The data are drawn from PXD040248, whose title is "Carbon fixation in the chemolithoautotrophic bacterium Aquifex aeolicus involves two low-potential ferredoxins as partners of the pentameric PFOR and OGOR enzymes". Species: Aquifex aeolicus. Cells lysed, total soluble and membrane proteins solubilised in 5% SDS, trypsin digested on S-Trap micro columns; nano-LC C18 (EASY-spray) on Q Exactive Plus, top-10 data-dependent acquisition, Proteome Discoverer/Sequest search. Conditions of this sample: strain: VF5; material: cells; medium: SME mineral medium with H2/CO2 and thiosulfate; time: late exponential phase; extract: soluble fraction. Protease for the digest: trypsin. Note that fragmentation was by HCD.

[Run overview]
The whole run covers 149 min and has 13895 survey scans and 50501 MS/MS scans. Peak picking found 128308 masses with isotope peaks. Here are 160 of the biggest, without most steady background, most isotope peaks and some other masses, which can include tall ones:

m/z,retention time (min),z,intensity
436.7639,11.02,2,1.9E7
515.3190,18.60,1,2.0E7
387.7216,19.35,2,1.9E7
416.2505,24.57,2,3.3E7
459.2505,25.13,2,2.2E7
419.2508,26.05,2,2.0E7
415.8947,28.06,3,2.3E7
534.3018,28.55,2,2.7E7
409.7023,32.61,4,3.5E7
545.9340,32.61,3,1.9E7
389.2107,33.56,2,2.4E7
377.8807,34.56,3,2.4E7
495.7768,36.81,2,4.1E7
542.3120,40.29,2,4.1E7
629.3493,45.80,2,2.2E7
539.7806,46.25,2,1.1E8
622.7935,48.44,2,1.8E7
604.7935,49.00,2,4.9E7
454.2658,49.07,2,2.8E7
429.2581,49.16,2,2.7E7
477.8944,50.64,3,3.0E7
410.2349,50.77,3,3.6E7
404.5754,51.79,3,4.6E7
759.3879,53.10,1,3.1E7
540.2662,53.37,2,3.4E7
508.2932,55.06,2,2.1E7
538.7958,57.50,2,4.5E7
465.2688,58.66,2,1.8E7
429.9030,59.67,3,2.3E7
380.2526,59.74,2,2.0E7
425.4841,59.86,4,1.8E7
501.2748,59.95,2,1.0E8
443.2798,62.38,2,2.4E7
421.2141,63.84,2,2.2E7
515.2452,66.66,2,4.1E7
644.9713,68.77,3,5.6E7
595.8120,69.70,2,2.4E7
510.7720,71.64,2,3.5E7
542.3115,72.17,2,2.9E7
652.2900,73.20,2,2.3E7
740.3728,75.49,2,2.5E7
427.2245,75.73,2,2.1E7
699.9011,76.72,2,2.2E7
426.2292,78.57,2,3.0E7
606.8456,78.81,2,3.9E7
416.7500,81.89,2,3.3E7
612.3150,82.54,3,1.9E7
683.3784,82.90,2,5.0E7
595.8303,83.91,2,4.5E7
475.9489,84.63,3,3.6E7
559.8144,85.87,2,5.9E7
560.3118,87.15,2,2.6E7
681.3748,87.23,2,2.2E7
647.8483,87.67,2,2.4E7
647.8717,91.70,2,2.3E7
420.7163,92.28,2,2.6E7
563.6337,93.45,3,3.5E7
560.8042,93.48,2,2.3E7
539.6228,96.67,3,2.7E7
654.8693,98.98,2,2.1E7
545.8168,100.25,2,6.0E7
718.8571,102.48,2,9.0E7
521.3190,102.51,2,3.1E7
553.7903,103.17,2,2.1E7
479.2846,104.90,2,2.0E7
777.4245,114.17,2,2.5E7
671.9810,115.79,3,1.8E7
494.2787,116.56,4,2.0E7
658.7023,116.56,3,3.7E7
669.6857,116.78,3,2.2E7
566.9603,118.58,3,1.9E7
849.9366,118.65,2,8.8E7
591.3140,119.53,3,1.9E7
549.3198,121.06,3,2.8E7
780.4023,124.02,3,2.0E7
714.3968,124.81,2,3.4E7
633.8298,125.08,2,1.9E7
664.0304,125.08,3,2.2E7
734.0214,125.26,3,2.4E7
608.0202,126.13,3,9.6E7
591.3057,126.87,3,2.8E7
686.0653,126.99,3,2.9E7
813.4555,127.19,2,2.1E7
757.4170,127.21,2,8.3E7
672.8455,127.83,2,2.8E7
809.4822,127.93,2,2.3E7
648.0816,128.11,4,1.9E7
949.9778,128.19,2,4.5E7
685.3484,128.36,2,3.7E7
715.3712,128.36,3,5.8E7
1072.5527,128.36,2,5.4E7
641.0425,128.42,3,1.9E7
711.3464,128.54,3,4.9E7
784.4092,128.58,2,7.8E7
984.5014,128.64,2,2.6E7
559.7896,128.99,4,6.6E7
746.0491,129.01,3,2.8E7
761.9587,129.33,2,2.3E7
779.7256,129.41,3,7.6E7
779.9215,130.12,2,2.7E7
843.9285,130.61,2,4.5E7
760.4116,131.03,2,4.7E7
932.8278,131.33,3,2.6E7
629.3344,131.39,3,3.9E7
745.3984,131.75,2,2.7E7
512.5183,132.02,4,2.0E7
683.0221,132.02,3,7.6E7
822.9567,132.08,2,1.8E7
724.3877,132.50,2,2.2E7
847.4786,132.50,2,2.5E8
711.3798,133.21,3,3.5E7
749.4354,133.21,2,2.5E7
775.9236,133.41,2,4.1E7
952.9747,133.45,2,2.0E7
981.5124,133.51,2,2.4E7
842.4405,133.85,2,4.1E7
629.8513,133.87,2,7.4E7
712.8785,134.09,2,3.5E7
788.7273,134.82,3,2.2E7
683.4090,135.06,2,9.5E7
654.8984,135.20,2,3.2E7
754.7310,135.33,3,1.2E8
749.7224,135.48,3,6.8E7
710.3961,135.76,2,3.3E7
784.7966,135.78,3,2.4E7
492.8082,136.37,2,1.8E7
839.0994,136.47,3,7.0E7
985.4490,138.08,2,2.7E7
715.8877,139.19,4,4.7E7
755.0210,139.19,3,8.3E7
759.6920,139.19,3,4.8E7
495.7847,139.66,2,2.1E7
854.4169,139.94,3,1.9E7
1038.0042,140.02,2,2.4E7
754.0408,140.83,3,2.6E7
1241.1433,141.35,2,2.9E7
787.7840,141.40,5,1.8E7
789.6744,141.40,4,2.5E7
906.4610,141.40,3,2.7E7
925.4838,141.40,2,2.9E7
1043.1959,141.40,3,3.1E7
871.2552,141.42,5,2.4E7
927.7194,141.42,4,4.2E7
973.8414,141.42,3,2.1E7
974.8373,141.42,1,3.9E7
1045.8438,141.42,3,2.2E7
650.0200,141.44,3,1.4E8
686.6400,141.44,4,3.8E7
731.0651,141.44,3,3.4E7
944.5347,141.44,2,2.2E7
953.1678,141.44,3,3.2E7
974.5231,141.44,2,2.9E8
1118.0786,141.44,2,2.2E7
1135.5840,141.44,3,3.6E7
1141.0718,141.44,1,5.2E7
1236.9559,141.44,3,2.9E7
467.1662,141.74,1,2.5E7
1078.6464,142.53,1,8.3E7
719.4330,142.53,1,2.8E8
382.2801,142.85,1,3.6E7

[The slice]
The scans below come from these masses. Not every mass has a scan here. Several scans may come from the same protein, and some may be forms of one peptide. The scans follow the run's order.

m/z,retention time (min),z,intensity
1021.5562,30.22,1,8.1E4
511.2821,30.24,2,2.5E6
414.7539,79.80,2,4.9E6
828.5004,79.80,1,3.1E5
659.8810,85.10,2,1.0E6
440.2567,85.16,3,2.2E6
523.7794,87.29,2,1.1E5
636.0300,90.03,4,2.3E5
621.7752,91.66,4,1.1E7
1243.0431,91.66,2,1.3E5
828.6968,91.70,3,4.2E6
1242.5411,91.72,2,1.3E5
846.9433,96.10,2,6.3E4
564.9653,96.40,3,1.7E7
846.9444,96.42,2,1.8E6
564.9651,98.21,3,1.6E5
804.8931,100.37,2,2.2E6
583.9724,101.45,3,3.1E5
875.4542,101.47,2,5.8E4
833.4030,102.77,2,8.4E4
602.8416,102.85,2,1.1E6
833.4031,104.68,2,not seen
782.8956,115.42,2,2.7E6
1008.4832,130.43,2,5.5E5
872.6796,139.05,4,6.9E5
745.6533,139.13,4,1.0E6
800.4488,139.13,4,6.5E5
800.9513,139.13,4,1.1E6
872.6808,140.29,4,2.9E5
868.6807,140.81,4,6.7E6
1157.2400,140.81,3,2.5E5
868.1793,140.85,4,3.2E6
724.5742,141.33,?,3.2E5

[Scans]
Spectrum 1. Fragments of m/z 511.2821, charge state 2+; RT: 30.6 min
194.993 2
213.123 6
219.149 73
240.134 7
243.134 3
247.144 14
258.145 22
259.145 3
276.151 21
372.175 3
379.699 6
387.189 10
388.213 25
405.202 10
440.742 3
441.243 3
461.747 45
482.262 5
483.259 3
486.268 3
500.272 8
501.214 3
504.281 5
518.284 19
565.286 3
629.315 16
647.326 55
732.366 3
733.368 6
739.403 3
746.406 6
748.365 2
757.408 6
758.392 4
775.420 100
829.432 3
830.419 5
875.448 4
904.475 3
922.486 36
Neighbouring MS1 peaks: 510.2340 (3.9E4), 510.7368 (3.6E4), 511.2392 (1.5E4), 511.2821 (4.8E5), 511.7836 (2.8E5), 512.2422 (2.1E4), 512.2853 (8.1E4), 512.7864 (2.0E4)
Annotation: {"276.151": "y2", "405.202": "y3", "518.284": "y4", "647.326": "y5", "775.420": "y6", "388.213": "y6++", "922.486": "y7", "461.747": "y7++", "247.144": "b2", "504.281": "b4", "746.406": "b6", "875.448": "b7", "258.145": "y2-H2O", "387.189": "y3-H2O", "500.272": "y4-H2O", "629.315": "y5-H2O", "757.408": "y6-H2O", "758.392": "y6-NH3", "379.699": "y6-NH3++", "904.475": "y7-H2O", "486.268": "b4-H2O", "219.149": "a2", "243.134": "int(EI)", "372.175": "int(EIE)"}
Sequence: VFKEIEEK [very high]
Protein: Elongation factor G (fusA, O66428)

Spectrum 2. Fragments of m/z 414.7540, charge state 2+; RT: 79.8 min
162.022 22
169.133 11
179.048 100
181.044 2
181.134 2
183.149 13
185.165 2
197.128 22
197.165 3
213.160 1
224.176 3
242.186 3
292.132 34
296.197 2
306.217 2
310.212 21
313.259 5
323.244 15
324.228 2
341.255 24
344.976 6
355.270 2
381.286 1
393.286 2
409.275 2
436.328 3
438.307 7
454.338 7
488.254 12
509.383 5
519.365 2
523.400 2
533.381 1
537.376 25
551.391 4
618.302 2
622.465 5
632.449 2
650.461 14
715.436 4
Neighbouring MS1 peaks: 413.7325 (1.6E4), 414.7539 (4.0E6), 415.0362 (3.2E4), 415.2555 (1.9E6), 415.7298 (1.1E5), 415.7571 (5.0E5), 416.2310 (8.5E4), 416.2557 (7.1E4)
Annotation: {"179.048": "y1", "292.132": "y2", "488.254": "y4", "242.186": "b2", "341.255": "b3", "438.307": "b4", "537.376": "b5", "650.461": "b6", "224.176": "b2-H2O", "323.244": "b3-H2O", "324.228": "b3-NH3", "519.365": "b5-H2O", "632.449": "b6-H2O", "313.259": "a3", "509.383": "a5", "622.465": "a6", "169.133": "int(VP-CO)", "185.165": "int(LV-CO)", "197.128": "int(VP)", "213.160": "int(LV)", "296.197": "int(VPV)", "310.212": "int(LVP)"}
Sequence: KLVPVLC(+57.02) [very high]
Protein: Elongation factor G (fusA, O66428)

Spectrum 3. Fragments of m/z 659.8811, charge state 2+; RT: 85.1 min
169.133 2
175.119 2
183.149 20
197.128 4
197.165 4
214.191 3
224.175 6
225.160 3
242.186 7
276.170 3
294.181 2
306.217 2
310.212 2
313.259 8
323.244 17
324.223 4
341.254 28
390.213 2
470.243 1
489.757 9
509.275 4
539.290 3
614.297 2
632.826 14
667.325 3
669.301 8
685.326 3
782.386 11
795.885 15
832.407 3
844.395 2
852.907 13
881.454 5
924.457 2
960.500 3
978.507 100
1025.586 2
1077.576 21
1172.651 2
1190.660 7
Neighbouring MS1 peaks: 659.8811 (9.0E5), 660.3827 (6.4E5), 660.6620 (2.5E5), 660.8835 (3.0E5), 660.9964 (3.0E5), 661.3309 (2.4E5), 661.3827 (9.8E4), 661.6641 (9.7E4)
Compared with scan 2, this peptide measures about 490.25 Da heavier. Shared peaks include scan 2's b2 and b3. Moved by the same mass: scan 2's y1 to 669.301 (y6 here), y2 to 782.386 (y7 here), y4 to 978.507 (y9 here).
Annotation: {"294.181": "y2", "509.275": "y5", "669.301": "y6", "782.386": "y7", "881.454": "y8", "978.507": "y9", "489.757": "y9++", "1077.576": "y10", "539.290": "y10++", "1190.660": "y11", "242.186": "b2", "341.254": "b3", "1025.586": "b10", "1172.651": "b11", "276.170": "y2-H2O", "960.500": "y9-H2O", "224.175": "b2-H2O", "225.160": "b2-NH3", "323.244": "b3-H2O", "214.191": "a2", "313.259": "a3", "169.133": "int(VP-CO)", "197.128": "int(VP)", "310.212": "int(LVP)", "470.243": "int(PVLC(+57.02))", "614.297": "int(PVLC(+57.02)GS)"}
Sequence: KLVPVLC(+57.02)GSAFK [very high]
Protein: Elongation factor G (fusA, O66428)

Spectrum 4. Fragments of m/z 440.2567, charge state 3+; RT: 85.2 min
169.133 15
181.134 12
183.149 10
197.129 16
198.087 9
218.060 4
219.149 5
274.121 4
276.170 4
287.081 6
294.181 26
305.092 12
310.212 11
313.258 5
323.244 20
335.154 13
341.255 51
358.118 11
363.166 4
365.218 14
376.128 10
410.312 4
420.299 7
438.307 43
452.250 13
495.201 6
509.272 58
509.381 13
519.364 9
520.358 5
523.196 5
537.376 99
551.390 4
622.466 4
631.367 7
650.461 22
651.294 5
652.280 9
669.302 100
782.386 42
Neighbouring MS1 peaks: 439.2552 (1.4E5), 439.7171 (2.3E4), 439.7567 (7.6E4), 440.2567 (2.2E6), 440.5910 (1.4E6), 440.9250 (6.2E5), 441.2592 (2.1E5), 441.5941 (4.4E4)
The same neutral mass as scan 3, at another charge and at about the same time. Shared peaks include that scan's b3, y2, y5, y6 and y7.
Annotation: {"294.181": "y2", "365.218": "y3", "452.250": "y4", "509.272": "y5", "669.302": "y6", "335.154": "y6++", "782.386": "y7", "341.255": "b3", "438.307": "b4", "537.376": "b5", "650.461": "b6", "276.170": "y2-H2O", "651.294": "y6-H2O", "652.280": "y6-NH3", "323.244": "b3-H2O", "420.299": "b4-H2O", "519.364": "b5-H2O", "313.258": "a3", "410.312": "a4", "509.381": "a5", "622.466": "a6", "169.133": "int(VP-CO)", "197.129": "int(VP)", "218.060": "int(C(+57.02)G)", "274.121": "int(LC(+57.02))", "287.081": "int(C(+57.02)GS-H2O)", "305.092": "int(C(+57.02)GS)", "310.212": "int(LVP)", "363.166": "int(GSAF)", "376.128": "int(C(+57.02)GSA)"}
Sequence: KLVPVLC(+57.02)GSAFK [very high]
Protein: Elongation factor G (fusA, O66428)

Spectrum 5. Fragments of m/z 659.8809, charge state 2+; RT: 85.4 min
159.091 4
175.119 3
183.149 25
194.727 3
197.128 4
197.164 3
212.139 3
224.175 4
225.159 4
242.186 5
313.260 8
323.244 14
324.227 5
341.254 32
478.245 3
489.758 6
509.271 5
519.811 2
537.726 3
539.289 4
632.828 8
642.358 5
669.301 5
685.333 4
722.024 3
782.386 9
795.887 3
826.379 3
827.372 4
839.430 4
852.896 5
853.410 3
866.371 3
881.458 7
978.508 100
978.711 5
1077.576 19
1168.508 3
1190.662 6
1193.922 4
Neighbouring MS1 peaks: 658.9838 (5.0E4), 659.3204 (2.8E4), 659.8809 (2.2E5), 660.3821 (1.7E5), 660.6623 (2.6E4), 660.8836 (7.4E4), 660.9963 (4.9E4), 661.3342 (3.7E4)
Same precursor as scan 3 and at about the same time. Recurring here: that scan's y6, y7, y8, y9, y9++, y10, y10++ and y11.
Annotation: {"509.271": "y5", "669.301": "y6", "782.386": "y7", "881.458": "y8", "978.508": "y9", "489.758": "y9++", "1077.576": "y10", "539.289": "y10++", "1190.662": "y11", "242.186": "b2", "341.254": "b3", "224.175": "b2-H2O", "225.159": "b2-NH3", "323.244": "b3-H2O", "324.227": "b3-NH3", "313.260": "a3", "197.128": "int(VP)"}
Sequence: KLVPVLC(+57.02)GSAFK [very high]
Protein: Elongation factor G (fusA, O66428)

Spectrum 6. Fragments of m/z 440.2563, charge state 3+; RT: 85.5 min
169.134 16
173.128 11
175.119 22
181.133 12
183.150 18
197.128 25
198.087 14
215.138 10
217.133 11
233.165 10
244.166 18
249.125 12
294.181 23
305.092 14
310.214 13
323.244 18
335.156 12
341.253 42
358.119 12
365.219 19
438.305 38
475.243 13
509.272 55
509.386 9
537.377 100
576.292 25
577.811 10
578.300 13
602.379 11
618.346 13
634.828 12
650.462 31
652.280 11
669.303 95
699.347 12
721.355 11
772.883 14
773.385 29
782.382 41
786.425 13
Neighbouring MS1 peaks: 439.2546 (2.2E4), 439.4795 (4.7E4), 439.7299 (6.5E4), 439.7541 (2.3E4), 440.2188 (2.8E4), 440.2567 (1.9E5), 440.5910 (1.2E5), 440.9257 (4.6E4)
Same neutral mass as scan 5, at another charge and at about the same time. Recurring here: scan 5's b3, y5, y6 and y7.
Annotation: {"294.181": "y2", "365.219": "y3", "509.272": "y5", "669.303": "y6", "335.156": "y6++", "782.382": "y7", "341.253": "b3", "438.305": "b4", "537.377": "b5", "650.462": "b6", "652.280": "y6-NH3", "323.244": "b3-H2O", "169.134": "int(VP-CO)", "197.128": "int(VP)", "305.092": "int(C(+57.02)GS)", "310.214": "int(LVP)"}
Sequence: KLVPVLC(+57.02)GSAFK [very high]
Protein: Elongation factor G (fusA, O66428)

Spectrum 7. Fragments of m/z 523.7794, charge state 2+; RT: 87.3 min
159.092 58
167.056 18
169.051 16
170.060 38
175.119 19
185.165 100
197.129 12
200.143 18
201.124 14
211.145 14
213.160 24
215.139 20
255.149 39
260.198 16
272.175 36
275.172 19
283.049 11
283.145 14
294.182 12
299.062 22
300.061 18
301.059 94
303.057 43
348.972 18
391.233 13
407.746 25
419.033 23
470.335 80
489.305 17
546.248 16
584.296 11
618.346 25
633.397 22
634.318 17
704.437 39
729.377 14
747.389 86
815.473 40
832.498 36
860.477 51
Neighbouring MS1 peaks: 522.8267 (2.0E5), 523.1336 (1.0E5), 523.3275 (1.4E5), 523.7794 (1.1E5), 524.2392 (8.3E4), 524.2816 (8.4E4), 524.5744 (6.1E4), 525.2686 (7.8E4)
Annotation: {"275.172": "y3", "489.305": "y5", "618.346": "y6", "747.389": "y7", "860.477": "y8", "201.124": "y2-NH3", "729.377": "y7-H2O", "272.175": "a2", "159.092": "immonium W"}
Sequence: WLEETLGAK [very high]
Protein: Elongation factor G (fusA, O66428)

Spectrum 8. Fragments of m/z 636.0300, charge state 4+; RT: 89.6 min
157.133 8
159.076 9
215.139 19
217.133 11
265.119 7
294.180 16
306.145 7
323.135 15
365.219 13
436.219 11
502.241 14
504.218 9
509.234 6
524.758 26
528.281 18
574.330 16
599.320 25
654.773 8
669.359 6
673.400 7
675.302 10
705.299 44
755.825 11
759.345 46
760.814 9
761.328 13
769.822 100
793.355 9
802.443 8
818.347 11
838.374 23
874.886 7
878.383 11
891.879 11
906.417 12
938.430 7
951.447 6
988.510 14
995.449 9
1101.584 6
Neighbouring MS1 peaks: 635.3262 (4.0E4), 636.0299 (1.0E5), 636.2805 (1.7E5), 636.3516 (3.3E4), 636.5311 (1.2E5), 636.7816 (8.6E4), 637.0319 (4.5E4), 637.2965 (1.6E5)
Annotation: {"294.180": "y2", "365.219": "y3", "528.281": "y4", "599.320": "y5", "759.345": "y6", "906.417": "y7", "502.241": "y8++", "159.076": "b1", "995.449": "b8", "705.299": "b12++", "769.822": "b13++", "818.347": "b14++", "891.879": "b15++", "760.814": "b13-H2O++", "306.145": "int(AYA)"}
Sequence: (+57.02)-TGEEEVRHPSDDEPFC(+57.02)AYAFK [very low]; alternatively TGEEEVRHPSD(+57.02)DEPFC(+57.02)AYAFK [very low]; alternatively TGEEEVRHPSDD(+57.02)EPFC(+57.02)AYAFK [very low]; alternatively TGEEEVRH(+57.02)PSDDEPFC(+57.02)AYAFK [very low]
Protein: Elongation factor G (fusA, O66428), if the peptide is right

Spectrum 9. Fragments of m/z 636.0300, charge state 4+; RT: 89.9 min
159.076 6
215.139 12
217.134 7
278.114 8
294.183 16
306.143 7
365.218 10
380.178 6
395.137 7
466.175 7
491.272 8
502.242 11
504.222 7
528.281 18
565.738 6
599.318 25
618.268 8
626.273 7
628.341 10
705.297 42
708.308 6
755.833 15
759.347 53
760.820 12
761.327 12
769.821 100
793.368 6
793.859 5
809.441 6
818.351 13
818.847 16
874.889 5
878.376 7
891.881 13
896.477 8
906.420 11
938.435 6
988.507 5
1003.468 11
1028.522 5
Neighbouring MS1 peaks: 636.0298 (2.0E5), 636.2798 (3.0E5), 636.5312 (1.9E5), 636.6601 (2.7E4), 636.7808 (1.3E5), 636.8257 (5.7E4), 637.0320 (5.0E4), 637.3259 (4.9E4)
Annotation: {"294.183": "y2", "365.218": "y3", "528.281": "y4", "599.318": "y5", "759.347": "y6", "380.178": "y6++", "906.420": "y7", "1003.468": "y8", "502.242": "y8++", "159.076": "b2", "938.435": "b8", "705.297": "b12++", "769.821": "b13++", "818.351": "b14++", "891.881": "b15++", "760.820": "b13-H2O++", "306.143": "int(AYA)", "395.137": "int(C(+57.02)AY)", "466.175": "int(C(+57.02)AYA)", "761.327": "b13-H2O++ M+1", "818.847": "b14++ M+1"}
Sequence: TGEEEVRHPSD(+57.02)DEPFC(+57.02)AYAFK [very low]; alternatively TGEEEVRHPSDD(+57.02)EPFC(+57.02)AYAFK [very low]; alternatively (+57.02)-TGEEEVRHPSDDEPFC(+57.02)AYAFK [very low]
Protein: Elongation factor G (fusA, O66428), if the peptide is right

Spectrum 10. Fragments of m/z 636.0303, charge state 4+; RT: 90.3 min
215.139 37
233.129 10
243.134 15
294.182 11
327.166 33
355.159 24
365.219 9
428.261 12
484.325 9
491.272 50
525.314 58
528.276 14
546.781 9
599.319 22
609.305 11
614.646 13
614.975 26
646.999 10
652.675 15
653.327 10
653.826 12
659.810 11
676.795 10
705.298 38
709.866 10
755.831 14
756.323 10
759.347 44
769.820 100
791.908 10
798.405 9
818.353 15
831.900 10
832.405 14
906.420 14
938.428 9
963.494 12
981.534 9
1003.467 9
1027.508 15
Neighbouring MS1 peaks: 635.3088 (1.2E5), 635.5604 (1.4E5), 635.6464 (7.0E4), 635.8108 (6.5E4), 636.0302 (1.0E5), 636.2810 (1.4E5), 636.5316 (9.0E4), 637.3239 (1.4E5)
Annotation: {"294.182": "y2", "365.219": "y3", "528.276": "y4", "599.319": "y5", "759.347": "y6", "906.420": "y7", "1003.467": "y8", "938.428": "b8", "705.298": "b12++", "769.820": "b13++", "818.353": "b14++"}
Sequence: TGEEEVRHPSDD(+57.02)EPFC(+57.02)AYAFK [very low]; alternatively TGEEEVRHPSD(+57.02)DEPFC(+57.02)AYAFK [very low]
Protein: Elongation factor G (fusA, O66428), if the peptide is right

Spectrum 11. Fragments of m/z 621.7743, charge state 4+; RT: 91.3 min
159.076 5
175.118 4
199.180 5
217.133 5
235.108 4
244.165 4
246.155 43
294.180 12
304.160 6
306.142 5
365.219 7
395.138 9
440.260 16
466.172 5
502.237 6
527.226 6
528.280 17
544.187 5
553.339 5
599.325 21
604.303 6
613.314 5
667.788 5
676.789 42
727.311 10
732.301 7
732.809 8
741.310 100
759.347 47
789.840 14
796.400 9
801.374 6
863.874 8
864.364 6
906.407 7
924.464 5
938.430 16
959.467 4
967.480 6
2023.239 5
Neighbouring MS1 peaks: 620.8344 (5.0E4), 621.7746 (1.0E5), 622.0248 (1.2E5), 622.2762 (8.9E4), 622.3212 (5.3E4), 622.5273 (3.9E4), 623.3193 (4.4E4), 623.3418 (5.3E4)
Annotation: {"294.180": "y2", "365.219": "y3", "528.280": "y4", "599.325": "y5", "759.347": "y6", "906.407": "y7", "502.237": "y8++", "159.076": "b2", "801.374": "b7", "938.430": "b8", "676.789": "b12++", "741.310": "b13++", "789.840": "b14++", "667.788": "b12-H2O++", "732.301": "b13-H2O++", "732.809": "b13-NH3++", "235.108": "int(AY)", "306.142": "int(AYA)", "395.138": "int(C(+57.02)AY)", "466.172": "int(C(+57.02)AYA)", "544.187": "int(PSDDE)"}
Sequence: TGEEEVRHPSDDEPFC(+57.02)AYAFK [very high]
Protein: Elongation factor G (fusA, O66428)

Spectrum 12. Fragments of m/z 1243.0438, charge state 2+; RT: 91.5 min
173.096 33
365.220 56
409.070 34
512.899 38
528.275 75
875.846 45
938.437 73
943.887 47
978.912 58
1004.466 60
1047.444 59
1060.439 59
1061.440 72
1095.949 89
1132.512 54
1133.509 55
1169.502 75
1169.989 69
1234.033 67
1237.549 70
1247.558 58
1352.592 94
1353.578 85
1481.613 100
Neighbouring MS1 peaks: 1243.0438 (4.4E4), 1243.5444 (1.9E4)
Annotation: {"365.220": "y3", "528.275": "y4", "1132.512": "y9", "1247.558": "y10", "938.437": "b8", "1237.549": "b11", "1352.592": "b12", "1481.613": "b13", "978.912": "b17++", "1060.439": "b18++", "1095.949": "b19++", "1169.502": "b20++", "1234.033": "precursor-NH3++", "1133.509": "y9 M+1"}
Sequence: TGEEEVRHPSDDEPFC(+57.02)AYAFK selected as M+1 [high]
Protein: Elongation factor G (fusA, O66428)

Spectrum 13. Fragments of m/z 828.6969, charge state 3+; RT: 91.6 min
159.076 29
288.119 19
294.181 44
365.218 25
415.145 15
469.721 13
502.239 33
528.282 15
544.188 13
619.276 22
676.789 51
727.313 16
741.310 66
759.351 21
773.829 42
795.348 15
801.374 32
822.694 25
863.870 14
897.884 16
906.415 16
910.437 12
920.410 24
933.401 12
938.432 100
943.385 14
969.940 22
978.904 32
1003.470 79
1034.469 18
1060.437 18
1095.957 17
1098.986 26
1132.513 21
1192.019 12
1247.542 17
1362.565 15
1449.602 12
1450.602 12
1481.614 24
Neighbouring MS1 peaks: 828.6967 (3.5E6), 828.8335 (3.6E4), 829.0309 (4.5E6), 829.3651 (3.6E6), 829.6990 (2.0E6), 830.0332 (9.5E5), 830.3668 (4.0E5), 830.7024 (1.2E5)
Same neutral mass as scan 11, at another charge and at about the same time. Shared peaks include scan 11's b12++, b13++, y2, y3, y4, y6, y7 and y8++.
Annotation: {"294.181": "y2", "365.218": "y3", "528.282": "y4", "759.351": "y6", "906.415": "y7", "1003.470": "y8", "502.239": "y8++", "1132.513": "y9", "1247.542": "y10", "1362.565": "y11", "1449.602": "y12", "773.829": "y13++", "920.410": "y15++", "969.940": "y16++", "1034.469": "y17++", "1098.986": "y18++", "1192.019": "y20++", "159.076": "b2", "288.119": "b3", "801.374": "b7", "938.432": "b8", "469.721": "b8++", "619.276": "b11++", "676.789": "b12++", "1481.614": "b13", "741.310": "b13++", "943.385": "b16++", "978.904": "b17++", "1060.437": "b18++", "1095.957": "b19++", "910.437": "a8", "822.694": "precursor-H2O+++", "415.145": "int(PSDD)", "544.188": "int(PSDDE)", "1450.602": "y12 M+1"}
Sequence: TGEEEVRHPSDDEPFC(+57.02)AYAFK [very high]
Protein: Elongation factor G (fusA, O66428)

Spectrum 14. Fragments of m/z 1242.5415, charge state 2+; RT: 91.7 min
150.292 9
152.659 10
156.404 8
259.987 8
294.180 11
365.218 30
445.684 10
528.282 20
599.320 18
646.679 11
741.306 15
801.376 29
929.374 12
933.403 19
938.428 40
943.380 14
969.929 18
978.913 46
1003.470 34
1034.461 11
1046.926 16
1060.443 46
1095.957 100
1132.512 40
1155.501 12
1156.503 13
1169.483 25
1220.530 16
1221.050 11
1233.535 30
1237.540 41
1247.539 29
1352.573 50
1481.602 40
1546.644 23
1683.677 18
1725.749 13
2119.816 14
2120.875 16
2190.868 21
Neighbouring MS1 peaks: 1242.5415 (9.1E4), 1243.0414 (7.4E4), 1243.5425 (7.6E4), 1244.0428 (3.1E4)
Same neutral mass as scan 11, in a different charge state and at about the same time. Recurring here: that scan's b7, b8, b13++, y2, y3, y4 and y5.
Annotation: {"294.180": "y2", "365.218": "y3", "528.282": "y4", "599.320": "y5", "1003.470": "y8", "1132.512": "y9", "1247.539": "y10", "1546.644": "y13", "969.929": "y16++", "1034.461": "y17++", "801.376": "b7", "938.428": "b8", "1237.540": "b11", "1352.573": "b12", "1481.602": "b13", "741.306": "b13++", "1725.749": "b15", "943.380": "b16++", "978.913": "b17++", "1060.443": "b18++", "2190.868": "b19", "1095.957": "b19++", "1169.483": "b20++", "1220.530": "b11-NH3", "1233.535": "precursor-H2O++"}
Sequence: TGEEEVRHPSDDEPFC(+57.02)AYAFK [very high]
Protein: Elongation factor G (fusA, O66428)

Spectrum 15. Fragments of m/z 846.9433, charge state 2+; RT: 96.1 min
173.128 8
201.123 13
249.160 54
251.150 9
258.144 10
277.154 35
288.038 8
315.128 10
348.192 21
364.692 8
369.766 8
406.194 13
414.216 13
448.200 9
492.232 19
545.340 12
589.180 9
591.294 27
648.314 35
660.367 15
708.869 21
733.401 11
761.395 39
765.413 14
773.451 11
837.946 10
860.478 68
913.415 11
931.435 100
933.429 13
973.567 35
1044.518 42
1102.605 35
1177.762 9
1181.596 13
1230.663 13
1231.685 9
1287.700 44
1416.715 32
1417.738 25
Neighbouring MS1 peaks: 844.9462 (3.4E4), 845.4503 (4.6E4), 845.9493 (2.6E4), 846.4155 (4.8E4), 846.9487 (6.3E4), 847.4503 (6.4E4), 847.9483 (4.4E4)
Annotation: {"545.340": "y4", "660.367": "y5", "773.451": "y6", "860.478": "y7", "973.567": "y8", "1102.605": "y9", "1230.663": "y10", "1287.700": "y11", "1416.715": "y12", "708.869": "y12++", "765.413": "y13++", "277.154": "b2", "406.194": "b3", "249.160": "a2", "837.946": "precursor-H2O++", "315.128": "int(EGQ)"}
Sequence: YLEGQEISIDELRK [very high]
Protein: Elongation factor G (fusA, O66428)
Likely co-fragmented peptide: SLFYHLPQDVSEEK (2+), giving b2 201.123, b3 348.192, y4 492.232, y5 591.294, b5 648.314, b6 761.395, y8 931.435, y9 1044.518

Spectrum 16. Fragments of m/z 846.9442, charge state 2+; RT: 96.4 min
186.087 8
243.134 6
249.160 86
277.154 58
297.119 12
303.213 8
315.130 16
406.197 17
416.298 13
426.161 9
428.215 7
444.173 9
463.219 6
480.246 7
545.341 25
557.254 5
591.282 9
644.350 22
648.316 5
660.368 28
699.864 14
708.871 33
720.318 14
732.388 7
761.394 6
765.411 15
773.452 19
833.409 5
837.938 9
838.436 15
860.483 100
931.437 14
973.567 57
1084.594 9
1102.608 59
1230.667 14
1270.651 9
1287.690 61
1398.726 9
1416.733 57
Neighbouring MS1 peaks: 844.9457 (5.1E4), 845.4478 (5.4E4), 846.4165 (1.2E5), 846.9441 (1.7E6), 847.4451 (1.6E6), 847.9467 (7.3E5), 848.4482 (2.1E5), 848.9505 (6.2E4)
Same precursor as scan 15 and at about the same time. Recurring here: scan 15's y7, y8, y9, y10, y11, y12, y12++ and y13++.
Annotation: {"303.213": "y2", "416.298": "y3", "545.341": "y4", "660.368": "y5", "773.452": "y6", "860.483": "y7", "973.567": "y8", "1102.608": "y9", "1230.667": "y10", "1287.690": "y11", "644.350": "y11++", "1416.733": "y12", "708.871": "y12++", "765.411": "y13++", "277.154": "b2", "406.197": "b3", "463.219": "b4", "591.282": "b5", "720.318": "b6", "833.409": "b7", "1084.594": "y9-H2O", "1398.726": "y12-H2O", "699.864": "y12-H2O++", "249.160": "a2", "837.938": "precursor-H2O++", "838.436": "precursor-NH3++", "186.087": "int(GQ)", "243.134": "int(LE)", "297.119": "int(EGQ-H2O)", "315.130": "int(EGQ)", "428.215": "int(LEGQ)", "444.173": "int(EGQE)"}
Sequence: YLEGQEISIDELRK [very high]
Protein: Elongation factor G (fusA, O66428)

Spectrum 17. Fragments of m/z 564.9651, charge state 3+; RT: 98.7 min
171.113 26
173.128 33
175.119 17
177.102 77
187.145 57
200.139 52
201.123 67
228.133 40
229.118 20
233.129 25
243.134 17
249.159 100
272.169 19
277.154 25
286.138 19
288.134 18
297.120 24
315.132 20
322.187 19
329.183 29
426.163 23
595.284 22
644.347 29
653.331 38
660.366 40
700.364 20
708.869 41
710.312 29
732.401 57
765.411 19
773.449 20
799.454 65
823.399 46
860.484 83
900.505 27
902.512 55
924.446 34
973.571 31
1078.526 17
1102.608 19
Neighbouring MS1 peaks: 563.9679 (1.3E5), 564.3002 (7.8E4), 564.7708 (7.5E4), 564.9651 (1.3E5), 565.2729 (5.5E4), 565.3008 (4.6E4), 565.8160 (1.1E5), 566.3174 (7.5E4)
The same neutral mass as scan 16, in a different charge state, but 2 min later. The peaks in common include scan 16's y5, y6, y7, y8, y9, y11++, y12++ and y13++.
Annotation: {"660.366": "y5", "773.449": "y6", "860.484": "y7", "973.571": "y8", "1102.608": "y9", "644.347": "y11++", "708.869": "y12++", "765.411": "y13++", "277.154": "b2", "200.139": "y3-NH3++", "249.159": "a2", "297.120": "int(EGQ-H2O)", "315.132": "int(EGQ)"}
Sequence: YLEGQEISIDELRK [very high]
Protein: Elongation factor G (fusA, O66428)

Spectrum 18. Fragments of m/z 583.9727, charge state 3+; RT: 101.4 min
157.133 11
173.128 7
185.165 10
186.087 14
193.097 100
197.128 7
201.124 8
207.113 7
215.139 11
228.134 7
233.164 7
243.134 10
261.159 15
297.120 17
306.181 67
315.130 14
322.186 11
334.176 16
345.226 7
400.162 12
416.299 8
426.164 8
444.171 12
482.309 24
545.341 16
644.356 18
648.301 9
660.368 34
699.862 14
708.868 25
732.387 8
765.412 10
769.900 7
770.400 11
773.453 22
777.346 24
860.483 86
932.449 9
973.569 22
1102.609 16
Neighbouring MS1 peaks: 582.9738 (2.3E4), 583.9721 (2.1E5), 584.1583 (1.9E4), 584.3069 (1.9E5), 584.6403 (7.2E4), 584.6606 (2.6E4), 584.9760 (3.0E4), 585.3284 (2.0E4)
Against scan 16, the neutral mass is about 57.02 Da heavier. Recurring here: that scan's y5, y6, y7, y8, y9, y11++, y12++ and y13++. Moved by the same mass: that scan's b2 to 334.176, b5 to 648.301, b6 to 777.346.
Annotation: {"416.299": "y3", "545.341": "y4", "660.368": "y5", "773.453": "y6", "860.483": "y7", "973.569": "y8", "1102.609": "y9", "644.356": "y11++", "708.868": "y12++", "765.412": "y13++", "334.176": "b2", "648.301": "b5", "777.346": "b6", "699.862": "y12-H2O++", "193.097": "a1", "306.181": "a2", "173.128": "int(IS-CO)", "186.087": "int(GQ)", "201.124": "int(IS)", "215.139": "int(LE-CO)", "243.134": "int(LE)", "297.120": "int(EGQ-H2O)", "315.130": "int(EGQ)", "444.171": "int(EGQE)"}
Sequence: (+57.02)-YLEGQEISIDELRK [high]
Protein: Elongation factor G (fusA, O66428)

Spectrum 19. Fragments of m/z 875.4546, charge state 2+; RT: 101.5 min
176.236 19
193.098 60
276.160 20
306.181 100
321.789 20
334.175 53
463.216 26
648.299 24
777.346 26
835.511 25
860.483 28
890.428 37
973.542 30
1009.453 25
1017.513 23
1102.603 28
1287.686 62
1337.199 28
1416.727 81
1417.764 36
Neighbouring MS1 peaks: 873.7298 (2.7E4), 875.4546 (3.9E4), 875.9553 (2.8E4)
Annotation: {"860.483": "y7", "1102.603": "y9", "1287.686": "y11", "1416.727": "y12", "334.175": "b2", "463.216": "b3", "648.299": "b5", "777.346": "b6", "890.428": "b7", "193.098": "a1", "306.181": "a2"}
Sequence: (+57.02)-YLEGQEISIDELRK [very low]
Protein: Elongation factor G (fusA, O66428), if the peptide is right

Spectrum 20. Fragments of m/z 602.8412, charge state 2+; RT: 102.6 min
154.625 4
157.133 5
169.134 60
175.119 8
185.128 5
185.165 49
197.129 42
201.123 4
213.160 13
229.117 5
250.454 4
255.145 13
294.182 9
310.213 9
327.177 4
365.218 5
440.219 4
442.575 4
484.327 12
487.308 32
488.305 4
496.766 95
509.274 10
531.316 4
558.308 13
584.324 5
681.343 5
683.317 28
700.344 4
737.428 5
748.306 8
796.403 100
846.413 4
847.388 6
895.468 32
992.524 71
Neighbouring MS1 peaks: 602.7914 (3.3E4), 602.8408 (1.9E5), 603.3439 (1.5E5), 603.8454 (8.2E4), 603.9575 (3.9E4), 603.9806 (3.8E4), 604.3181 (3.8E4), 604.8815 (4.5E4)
Compared with scan 6, the neutral mass is about 114.08 Da lighter. Shared peaks include that scan's y2, y3 and y5.
Annotation: {"294.182": "y2", "365.218": "y3", "509.274": "y5", "683.317": "y6", "796.403": "y7", "895.468": "y8", "992.524": "y9", "496.766": "y9++", "213.160": "b2", "310.213": "b3", "185.165": "a2", "169.134": "int(VP-CO)", "197.129": "int(VP)"}
Sequence: LVPVLC(+71.04)GSAFK [high]
Protein: Elongation factor G (fusA, O66428)

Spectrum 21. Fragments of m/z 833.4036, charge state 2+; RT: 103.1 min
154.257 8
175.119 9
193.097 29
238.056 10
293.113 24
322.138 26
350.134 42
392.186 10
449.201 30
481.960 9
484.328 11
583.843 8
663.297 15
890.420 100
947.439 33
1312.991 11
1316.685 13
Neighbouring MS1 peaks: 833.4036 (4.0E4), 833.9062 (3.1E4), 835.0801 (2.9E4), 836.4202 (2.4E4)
Annotation: {"890.420": "y7", "1316.685": "y11", "350.134": "b2", "449.201": "b3", "663.297": "b5", "193.097": "a1", "322.138": "a2", "293.113": "int(EY)"}
Sequence: (+57.02)-YEVVDIPPEYQEK [very low]; alternatively YE(+57.02)VVDIPPEYQEK [very low]
Protein: Elongation factor G (fusA, O66428), if the peptide is right

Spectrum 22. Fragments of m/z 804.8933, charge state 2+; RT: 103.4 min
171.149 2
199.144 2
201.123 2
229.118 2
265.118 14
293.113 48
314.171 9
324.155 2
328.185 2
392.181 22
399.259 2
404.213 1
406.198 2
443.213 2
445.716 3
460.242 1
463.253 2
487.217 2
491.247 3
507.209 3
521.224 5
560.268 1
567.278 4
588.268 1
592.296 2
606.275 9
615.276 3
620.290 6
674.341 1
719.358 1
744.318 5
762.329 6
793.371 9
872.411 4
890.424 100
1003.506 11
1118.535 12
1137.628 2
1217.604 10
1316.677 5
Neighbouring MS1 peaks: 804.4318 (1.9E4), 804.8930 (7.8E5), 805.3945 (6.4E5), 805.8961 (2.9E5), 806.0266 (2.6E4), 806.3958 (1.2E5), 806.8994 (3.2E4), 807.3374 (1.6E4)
Annotation: {"404.213": "y3", "567.278": "y4", "793.371": "y6", "890.424": "y7", "445.716": "y7++", "1003.506": "y8", "1118.535": "y9", "1217.604": "y10", "1316.677": "y11", "293.113": "b2", "392.181": "b3", "491.247": "b4", "606.275": "b5", "719.358": "b6", "872.411": "y7-H2O", "588.268": "b5-H2O", "265.118": "a2", "463.253": "a4", "171.149": "int(VV-CO)", "199.144": "int(VV)", "201.123": "int(EV-CO)", "229.118": "int(EV)", "314.171": "int(VVD)", "324.155": "int(PPE)", "328.185": "int(EVV)", "443.213": "int(EVVD)", "487.217": "int(PPEY)", "615.276": "int(PPEYQ)", "744.318": "int(PPEYQE)"}
Sequence: YEVVDIPPEYQEK [very high]
Protein: Elongation factor G (fusA, O66428)

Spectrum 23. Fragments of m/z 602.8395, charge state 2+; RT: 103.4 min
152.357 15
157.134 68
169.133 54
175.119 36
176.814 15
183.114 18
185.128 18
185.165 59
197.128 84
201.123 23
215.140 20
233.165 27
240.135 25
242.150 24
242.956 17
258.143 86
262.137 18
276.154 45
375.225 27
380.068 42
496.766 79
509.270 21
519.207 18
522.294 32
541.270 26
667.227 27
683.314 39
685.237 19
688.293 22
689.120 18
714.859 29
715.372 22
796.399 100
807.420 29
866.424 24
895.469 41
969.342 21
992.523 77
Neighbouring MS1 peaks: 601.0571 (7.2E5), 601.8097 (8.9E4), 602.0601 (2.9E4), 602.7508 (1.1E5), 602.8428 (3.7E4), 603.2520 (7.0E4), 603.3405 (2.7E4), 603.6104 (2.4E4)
Same precursor as scan 20. Shared peaks include that scan's y5, y6, y7, y8, y9 and y9++.
Annotation: {"509.270": "y5", "683.314": "y6", "796.399": "y7", "895.469": "y8", "992.523": "y9", "496.766": "y9++", "185.165": "a2"}
Sequence: LVPVLC(+71.04)GSAFK [high]
Protein: Elongation factor G (fusA, O66428)

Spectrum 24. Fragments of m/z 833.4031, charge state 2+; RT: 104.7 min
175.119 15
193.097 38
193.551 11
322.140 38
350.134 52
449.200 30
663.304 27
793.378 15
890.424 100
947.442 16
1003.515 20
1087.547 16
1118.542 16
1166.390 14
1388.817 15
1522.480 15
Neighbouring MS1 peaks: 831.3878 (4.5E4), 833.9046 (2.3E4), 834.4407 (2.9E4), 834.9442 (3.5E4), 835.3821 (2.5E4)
Compared with scan 22, the neutral mass is about 57.02 Da heavier. Shared peaks include that scan's y6, y7, y8 and y9. Moved by the same mass: scan 22's b2 to 350.134, b3 to 449.200, b5 to 663.304.
Annotation: {"793.378": "y6", "890.424": "y7", "1003.515": "y8", "1118.542": "y9", "350.134": "b2", "449.200": "b3", "663.304": "b5", "193.097": "a1", "322.140": "a2"}
Sequence: (+57.02)-YEVVDIPPEYQEK [low]; alternatively YE(+57.02)VVDIPPEYQEK [very low]
Protein: Elongation factor G (fusA, O66428), if the peptide is right

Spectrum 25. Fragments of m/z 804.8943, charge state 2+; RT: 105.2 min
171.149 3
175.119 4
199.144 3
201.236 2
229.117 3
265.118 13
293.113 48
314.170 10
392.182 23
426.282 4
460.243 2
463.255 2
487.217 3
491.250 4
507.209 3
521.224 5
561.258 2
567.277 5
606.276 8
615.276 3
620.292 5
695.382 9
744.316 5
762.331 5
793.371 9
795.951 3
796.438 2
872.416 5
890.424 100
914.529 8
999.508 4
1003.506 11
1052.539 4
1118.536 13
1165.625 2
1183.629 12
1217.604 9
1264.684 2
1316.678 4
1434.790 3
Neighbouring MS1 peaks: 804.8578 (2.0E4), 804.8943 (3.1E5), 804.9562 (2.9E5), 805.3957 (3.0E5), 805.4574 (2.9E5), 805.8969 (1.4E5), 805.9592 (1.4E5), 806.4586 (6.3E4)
The same precursor as scan 22, but 2 min later. Shared peaks include that scan's b5, y4, y6, y7, y8, y9, y10 and y11.
Annotation: {"567.277": "y4", "793.371": "y6", "890.424": "y7", "1003.506": "y8", "1118.536": "y9", "1217.604": "y10", "1316.678": "y11", "293.113": "b2", "392.182": "b3", "491.250": "b4", "606.276": "b5", "872.416": "y7-H2O", "265.118": "a2", "463.255": "a4", "171.149": "int(VV-CO)", "199.144": "int(VV)", "229.117": "int(EV)", "314.170": "int(VVD)", "487.217": "int(PPEY)", "615.276": "int(PPEYQ)", "744.316": "int(PPEYQE)"}
Sequence: YEVVDIPPEYQEK [very high]
Protein: Elongation factor G (fusA, O66428)

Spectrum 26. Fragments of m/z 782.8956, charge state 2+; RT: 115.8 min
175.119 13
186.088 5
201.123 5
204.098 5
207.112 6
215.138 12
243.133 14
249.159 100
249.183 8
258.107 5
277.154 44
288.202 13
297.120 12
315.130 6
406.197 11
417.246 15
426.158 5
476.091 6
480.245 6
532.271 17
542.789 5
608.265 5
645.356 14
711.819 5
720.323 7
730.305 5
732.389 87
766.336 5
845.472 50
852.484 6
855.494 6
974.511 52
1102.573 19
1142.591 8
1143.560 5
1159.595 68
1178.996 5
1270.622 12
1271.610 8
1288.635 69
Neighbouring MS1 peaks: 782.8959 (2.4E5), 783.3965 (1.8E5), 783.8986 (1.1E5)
Against scan 15, this peptide measures about 128.10 Da lighter. The peaks in common include scan 15's b2 and b3. Moved by the same mass: that scan's y4 to 417.246 (y3 here), y5 to 532.271 (y4 here), y6 to 645.356 (y5 here), y7 to 732.389 (y6 here), y8 to 845.472 (y7 here).
Annotation: {"175.119": "y1", "288.202": "y2", "417.246": "y3", "532.271": "y4", "645.356": "y5", "732.389": "y6", "845.472": "y7", "974.511": "y8", "1102.573": "y9", "1159.595": "y10", "1288.635": "y11", "277.154": "b2", "406.197": "b3", "720.323": "b6", "542.789": "y9-H2O++", "1270.622": "y11-H2O", "1271.610": "y11-NH3", "249.159": "a2", "186.088": "int(GQ)", "201.123": "int(IS)", "215.138": "int(LE-CO)", "243.133": "int(LE)", "258.107": "int(QE)", "297.120": "int(EGQ-H2O)", "315.130": "int(EGQ)"}
Sequence: YLEGQEISIDELR [very high]
Protein: Elongation factor G (fusA, O66428)

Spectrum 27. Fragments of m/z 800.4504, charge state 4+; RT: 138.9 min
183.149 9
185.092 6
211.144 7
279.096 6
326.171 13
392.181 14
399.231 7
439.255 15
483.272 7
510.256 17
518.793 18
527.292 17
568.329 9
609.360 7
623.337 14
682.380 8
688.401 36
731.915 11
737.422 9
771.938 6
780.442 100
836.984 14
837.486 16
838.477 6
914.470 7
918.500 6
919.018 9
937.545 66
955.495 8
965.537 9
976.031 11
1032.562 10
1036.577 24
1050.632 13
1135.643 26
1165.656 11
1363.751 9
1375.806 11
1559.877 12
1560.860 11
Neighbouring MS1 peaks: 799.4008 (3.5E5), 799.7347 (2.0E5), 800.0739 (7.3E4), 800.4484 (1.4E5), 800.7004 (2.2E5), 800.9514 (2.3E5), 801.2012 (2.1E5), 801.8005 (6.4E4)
Annotation: {"937.545": "y9", "1050.632": "y10", "1165.656": "y11", "1375.806": "y13", "688.401": "y13++", "731.915": "y14++", "1559.877": "y15", "780.442": "y15++", "836.984": "y16++", "976.031": "y18++", "1032.562": "y19++", "399.231": "b4", "527.292": "b5", "737.422": "b7", "965.537": "b9", "483.272": "b9++", "1036.577": "b10", "518.793": "b10++", "1135.643": "b11", "568.329": "b11++", "1363.751": "b13", "682.380": "b13++", "771.938": "y15-NH3++", "183.149": "int(PL-CO)", "185.092": "int(PS)", "211.144": "int(PL)", "279.096": "int(DY)", "326.171": "int(PID)", "392.181": "int(IDY)", "439.255": "int(PLLD)", "510.256": "int(PSPID)", "609.360": "int(PLLDAV)", "623.337": "int(PSPIDL)", "837.486": "y16++ M+1"}
Sequence: NKGVQPLLDAVIDYLPSPIDLPPVKGTNPK [very high]
Protein: Elongation factor G (fusA, O66428)

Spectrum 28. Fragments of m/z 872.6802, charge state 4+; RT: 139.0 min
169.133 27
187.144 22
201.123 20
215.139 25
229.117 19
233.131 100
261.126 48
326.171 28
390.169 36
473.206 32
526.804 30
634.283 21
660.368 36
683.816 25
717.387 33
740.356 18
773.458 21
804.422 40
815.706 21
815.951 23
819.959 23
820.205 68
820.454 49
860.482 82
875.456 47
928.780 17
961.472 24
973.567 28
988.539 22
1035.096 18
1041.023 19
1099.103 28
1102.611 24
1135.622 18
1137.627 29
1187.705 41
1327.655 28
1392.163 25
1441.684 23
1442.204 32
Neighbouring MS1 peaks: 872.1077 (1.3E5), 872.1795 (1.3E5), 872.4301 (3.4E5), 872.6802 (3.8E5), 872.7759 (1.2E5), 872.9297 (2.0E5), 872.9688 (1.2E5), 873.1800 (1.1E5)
Annotation: {"660.368": "y5", "773.458": "y6", "860.482": "y7", "973.567": "y8", "1102.611": "y9", "1041.023": "y17++", "1327.655": "y22++", "1392.163": "y23++", "961.472": "y24+++", "261.126": "b2", "390.169": "b3", "326.171": "b3-CH4SO", "473.206": "b4-H2O", "233.131": "a2", "187.144": "int(TI-CO)", "201.123": "int(IS)", "215.139": "int(TI)", "229.117": "int(VE)"}
Sequence: M(+15.99)IETIVETDDELMEKYLEGQEISIDELRK selected as M+2 [high]
Protein: Elongation factor G (fusA, O66428)

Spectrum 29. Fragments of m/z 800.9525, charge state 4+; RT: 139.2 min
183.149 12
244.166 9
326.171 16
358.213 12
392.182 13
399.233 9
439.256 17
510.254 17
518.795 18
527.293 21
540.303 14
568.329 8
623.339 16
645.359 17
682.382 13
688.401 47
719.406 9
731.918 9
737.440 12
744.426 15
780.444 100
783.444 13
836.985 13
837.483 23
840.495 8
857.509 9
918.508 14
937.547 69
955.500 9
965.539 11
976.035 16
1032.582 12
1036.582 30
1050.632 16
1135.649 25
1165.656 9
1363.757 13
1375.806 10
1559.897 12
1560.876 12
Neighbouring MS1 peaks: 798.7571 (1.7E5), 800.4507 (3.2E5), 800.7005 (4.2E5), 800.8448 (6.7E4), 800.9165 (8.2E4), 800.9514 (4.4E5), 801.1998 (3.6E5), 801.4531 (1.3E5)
Annotation: {"244.166": "y2", "358.213": "y3", "840.495": "y8", "937.547": "y9", "1050.632": "y10", "1165.656": "y11", "1375.806": "y13", "688.401": "y13++", "731.918": "y14++", "1559.897": "y15", "780.444": "y15++", "836.985": "y16++", "918.508": "y17++", "976.035": "y18++", "1032.582": "y19++", "399.233": "b4", "527.293": "b5", "737.440": "b7", "965.539": "b9", "1036.582": "b10", "518.795": "b10++", "1135.649": "b11", "568.329": "b11++", "1363.757": "b13", "682.382": "b13++", "326.171": "int(PID)", "392.182": "int(IDY)", "439.256": "int(PLLD)", "510.254": "int(PSPID)", "623.339": "int(PSPIDL)", "837.483": "y16++ M+1"}
Sequence: NKGVQPLLDAVIDYLPSPIDLPPVKGTNPK selected as M+2 [very high]
Protein: Elongation factor G (fusA, O66428)

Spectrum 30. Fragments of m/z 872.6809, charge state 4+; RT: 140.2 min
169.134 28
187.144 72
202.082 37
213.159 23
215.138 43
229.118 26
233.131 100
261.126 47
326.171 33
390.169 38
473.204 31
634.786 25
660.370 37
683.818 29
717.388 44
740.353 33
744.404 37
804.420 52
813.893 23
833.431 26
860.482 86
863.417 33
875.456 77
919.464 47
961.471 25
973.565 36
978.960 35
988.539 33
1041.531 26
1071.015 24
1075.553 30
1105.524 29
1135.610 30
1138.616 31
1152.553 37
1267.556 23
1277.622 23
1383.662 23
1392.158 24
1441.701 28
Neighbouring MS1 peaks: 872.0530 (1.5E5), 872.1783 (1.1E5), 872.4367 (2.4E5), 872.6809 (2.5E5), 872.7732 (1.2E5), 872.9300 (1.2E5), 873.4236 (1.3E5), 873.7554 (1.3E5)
Annotation: {"660.370": "y5", "860.482": "y7", "973.565": "y8", "1392.158": "y23++", "1441.701": "y24++", "961.471": "y24+++", "261.126": "b2", "390.169": "b3", "1383.662": "y23-NH3++", "326.171": "b3-CH4SO", "473.204": "b4-H2O", "233.131": "a2"}
Sequence: M(+15.99)IETIVETDDELMEKYLEGQEISIDELRK selected as M+2 [high]
Protein: Elongation factor G (fusA, O66428)

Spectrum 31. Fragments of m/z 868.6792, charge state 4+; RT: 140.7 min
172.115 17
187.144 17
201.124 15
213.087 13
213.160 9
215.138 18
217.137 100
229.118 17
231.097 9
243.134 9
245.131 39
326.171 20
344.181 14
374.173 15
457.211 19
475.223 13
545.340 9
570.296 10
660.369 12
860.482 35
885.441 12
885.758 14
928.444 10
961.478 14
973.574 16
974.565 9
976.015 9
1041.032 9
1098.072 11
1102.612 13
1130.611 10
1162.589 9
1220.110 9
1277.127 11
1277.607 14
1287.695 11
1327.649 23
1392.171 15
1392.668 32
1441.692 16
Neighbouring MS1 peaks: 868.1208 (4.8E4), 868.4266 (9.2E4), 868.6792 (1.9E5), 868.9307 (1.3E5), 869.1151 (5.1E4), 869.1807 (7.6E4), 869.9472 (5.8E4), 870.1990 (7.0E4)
Annotation: {"545.340": "y4", "660.369": "y5", "860.482": "y7", "973.574": "y8", "1102.612": "y9", "1287.695": "y11", "1041.032": "y17++", "1277.127": "y21++", "1327.649": "y22++", "885.441": "y22+++", "1392.171": "y23++", "928.444": "y23+++", "1441.692": "y24++", "961.478": "y24+++", "245.131": "b2", "374.173": "b3", "475.223": "b4", "457.211": "b4-H2O", "570.296": "b5-H2O", "217.137": "a2", "187.144": "int(TI-CO)", "201.124": "int(IS)", "213.087": "int(ET-H2O)", "213.160": "int(IV)", "215.138": "int(TI)", "229.118": "int(VE)", "231.097": "int(ET)", "243.134": "int(IE)", "326.171": "int(IET-H2O)", "344.181": "int(IET)", "1392.668": "y23++ M+1"}
Sequence: MIETIVETDDELMEKYLEGQEISIDELRK selected as M+2 [very high]
Protein: Elongation factor G (fusA, O66428)

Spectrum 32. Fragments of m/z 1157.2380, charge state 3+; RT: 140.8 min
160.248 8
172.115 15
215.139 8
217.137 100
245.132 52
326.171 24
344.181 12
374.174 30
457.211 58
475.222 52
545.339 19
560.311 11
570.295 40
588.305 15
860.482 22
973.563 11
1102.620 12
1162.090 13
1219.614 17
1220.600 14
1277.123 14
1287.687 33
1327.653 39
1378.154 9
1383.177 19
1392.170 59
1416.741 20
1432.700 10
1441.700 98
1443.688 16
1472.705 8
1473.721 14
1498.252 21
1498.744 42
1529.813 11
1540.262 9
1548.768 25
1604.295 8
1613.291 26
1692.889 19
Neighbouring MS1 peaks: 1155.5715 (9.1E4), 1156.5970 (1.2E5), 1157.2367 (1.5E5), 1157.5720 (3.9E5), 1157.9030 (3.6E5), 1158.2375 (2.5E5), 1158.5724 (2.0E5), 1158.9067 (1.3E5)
Relative to scan 18, the neutral mass is about 1719.80 Da heavier. Recurring here: that scan's y4, y7, y8 and y9.
Annotation: {"545.339": "y4", "860.482": "y7", "973.563": "y8", "1102.620": "y9", "1287.687": "y11", "1416.741": "y12", "1529.813": "y13", "1692.889": "y14", "1162.090": "y19++", "1219.614": "y20++", "1277.123": "y21++", "1327.653": "y22++", "1392.170": "y23++", "1441.700": "y24++", "1498.252": "y25++", "1548.768": "y26++", "1613.291": "y27++", "245.132": "b2", "374.174": "b3", "475.222": "b4", "588.305": "b5", "1383.177": "y23-H2O++", "1432.700": "y24-H2O++", "1540.262": "y26-NH3++", "1604.295": "y27-H2O++", "457.211": "b4-H2O", "570.295": "b5-H2O", "217.137": "a2", "560.311": "a5", "215.139": "int(TI)", "326.171": "int(IET-H2O)", "344.181": "int(IET)", "1498.744": "y25++ M+1"}
Sequence: MIETIVETDDELMEKYLEGQEISIDELRK [very high]
Protein: Elongation factor G (fusA, O66428)

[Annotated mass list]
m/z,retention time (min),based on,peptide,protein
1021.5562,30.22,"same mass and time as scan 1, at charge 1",VFKEIEEK,fusA
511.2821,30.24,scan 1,VFKEIEEK,fusA
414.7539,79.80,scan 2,KLVPVLC(+57.02),fusA
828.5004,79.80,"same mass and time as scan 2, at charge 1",KLVPVLC(+57.02),fusA
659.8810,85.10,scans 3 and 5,KLVPVLC(+57.02)GSAFK,fusA
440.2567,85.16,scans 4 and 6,KLVPVLC(+57.02)GSAFK,fusA
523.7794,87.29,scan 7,WLEETLGAK,fusA
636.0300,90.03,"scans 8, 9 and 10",TGEEEVRHPSD(+57.02)DEPFC(+57.02)AYAFK (only a guess),"fusA, if the peptide is right"
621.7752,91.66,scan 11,TGEEEVRHPSDDEPFC(+57.02)AYAFK,fusA
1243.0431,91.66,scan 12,TGEEEVRHPSDDEPFC(+57.02)AYAFK selected as M+1,fusA
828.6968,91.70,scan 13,TGEEEVRHPSDDEPFC(+57.02)AYAFK,fusA
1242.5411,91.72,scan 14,TGEEEVRHPSDDEPFC(+57.02)AYAFK,fusA
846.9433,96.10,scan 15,YLEGQEISIDELRK,fusA
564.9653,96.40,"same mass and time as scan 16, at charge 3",YLEGQEISIDELRK,fusA
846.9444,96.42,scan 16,YLEGQEISIDELRK,fusA
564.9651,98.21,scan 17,YLEGQEISIDELRK,fusA
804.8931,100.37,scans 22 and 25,YEVVDIPPEYQEK,fusA
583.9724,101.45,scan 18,(+57.02)-YLEGQEISIDELRK,fusA
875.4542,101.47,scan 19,(+57.02)-YLEGQEISIDELRK (only a guess),"fusA, if the peptide is right"
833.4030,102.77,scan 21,(+57.02)-YEVVDIPPEYQEK (only a guess),"fusA, if the peptide is right"
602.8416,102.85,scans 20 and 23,LVPVLC(+71.04)GSAFK,fusA
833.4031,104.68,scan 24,(+57.02)-YEVVDIPPEYQEK (uncertain),"fusA, if the peptide is right"
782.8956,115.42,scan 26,YLEGQEISIDELR,fusA
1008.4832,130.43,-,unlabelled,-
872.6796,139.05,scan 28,M(+15.99)IETIVETDDELMEKYLEGQEISIDELRK selected as M+2,fusA
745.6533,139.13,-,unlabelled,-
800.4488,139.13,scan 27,NKGVQPLLDAVIDYLPSPIDLPPVKGTNPK,fusA
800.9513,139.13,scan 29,NKGVQPLLDAVIDYLPSPIDLPPVKGTNPK selected as M+2,fusA
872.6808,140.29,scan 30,M(+15.99)IETIVETDDELMEKYLEGQEISIDELRK selected as M+2,fusA
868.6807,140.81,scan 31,MIETIVETDDELMEKYLEGQEISIDELRK selected as M+2,fusA
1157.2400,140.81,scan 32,MIETIVETDDELMEKYLEGQEISIDELRK,fusA
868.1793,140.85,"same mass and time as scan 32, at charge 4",MIETIVETDDELMEKYLEGQEISIDELRK,fusA
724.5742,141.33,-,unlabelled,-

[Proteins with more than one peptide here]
- Scans 1, 2, 3, 4, 5, 6, 7, 11, 12, 13, 14, 15, 16, 17, 18, 20, 22, 23, 25, 26, 27, 28, 29, 30, 31 and 32: 11 peptides of Elongation factor G (fusA, O66428). These scans cover residues 151-158, 190-211, 219-247 and 257-319 of its 699 residues. Scans 8, 9, 10, 19, 21 and 24 may belong here too.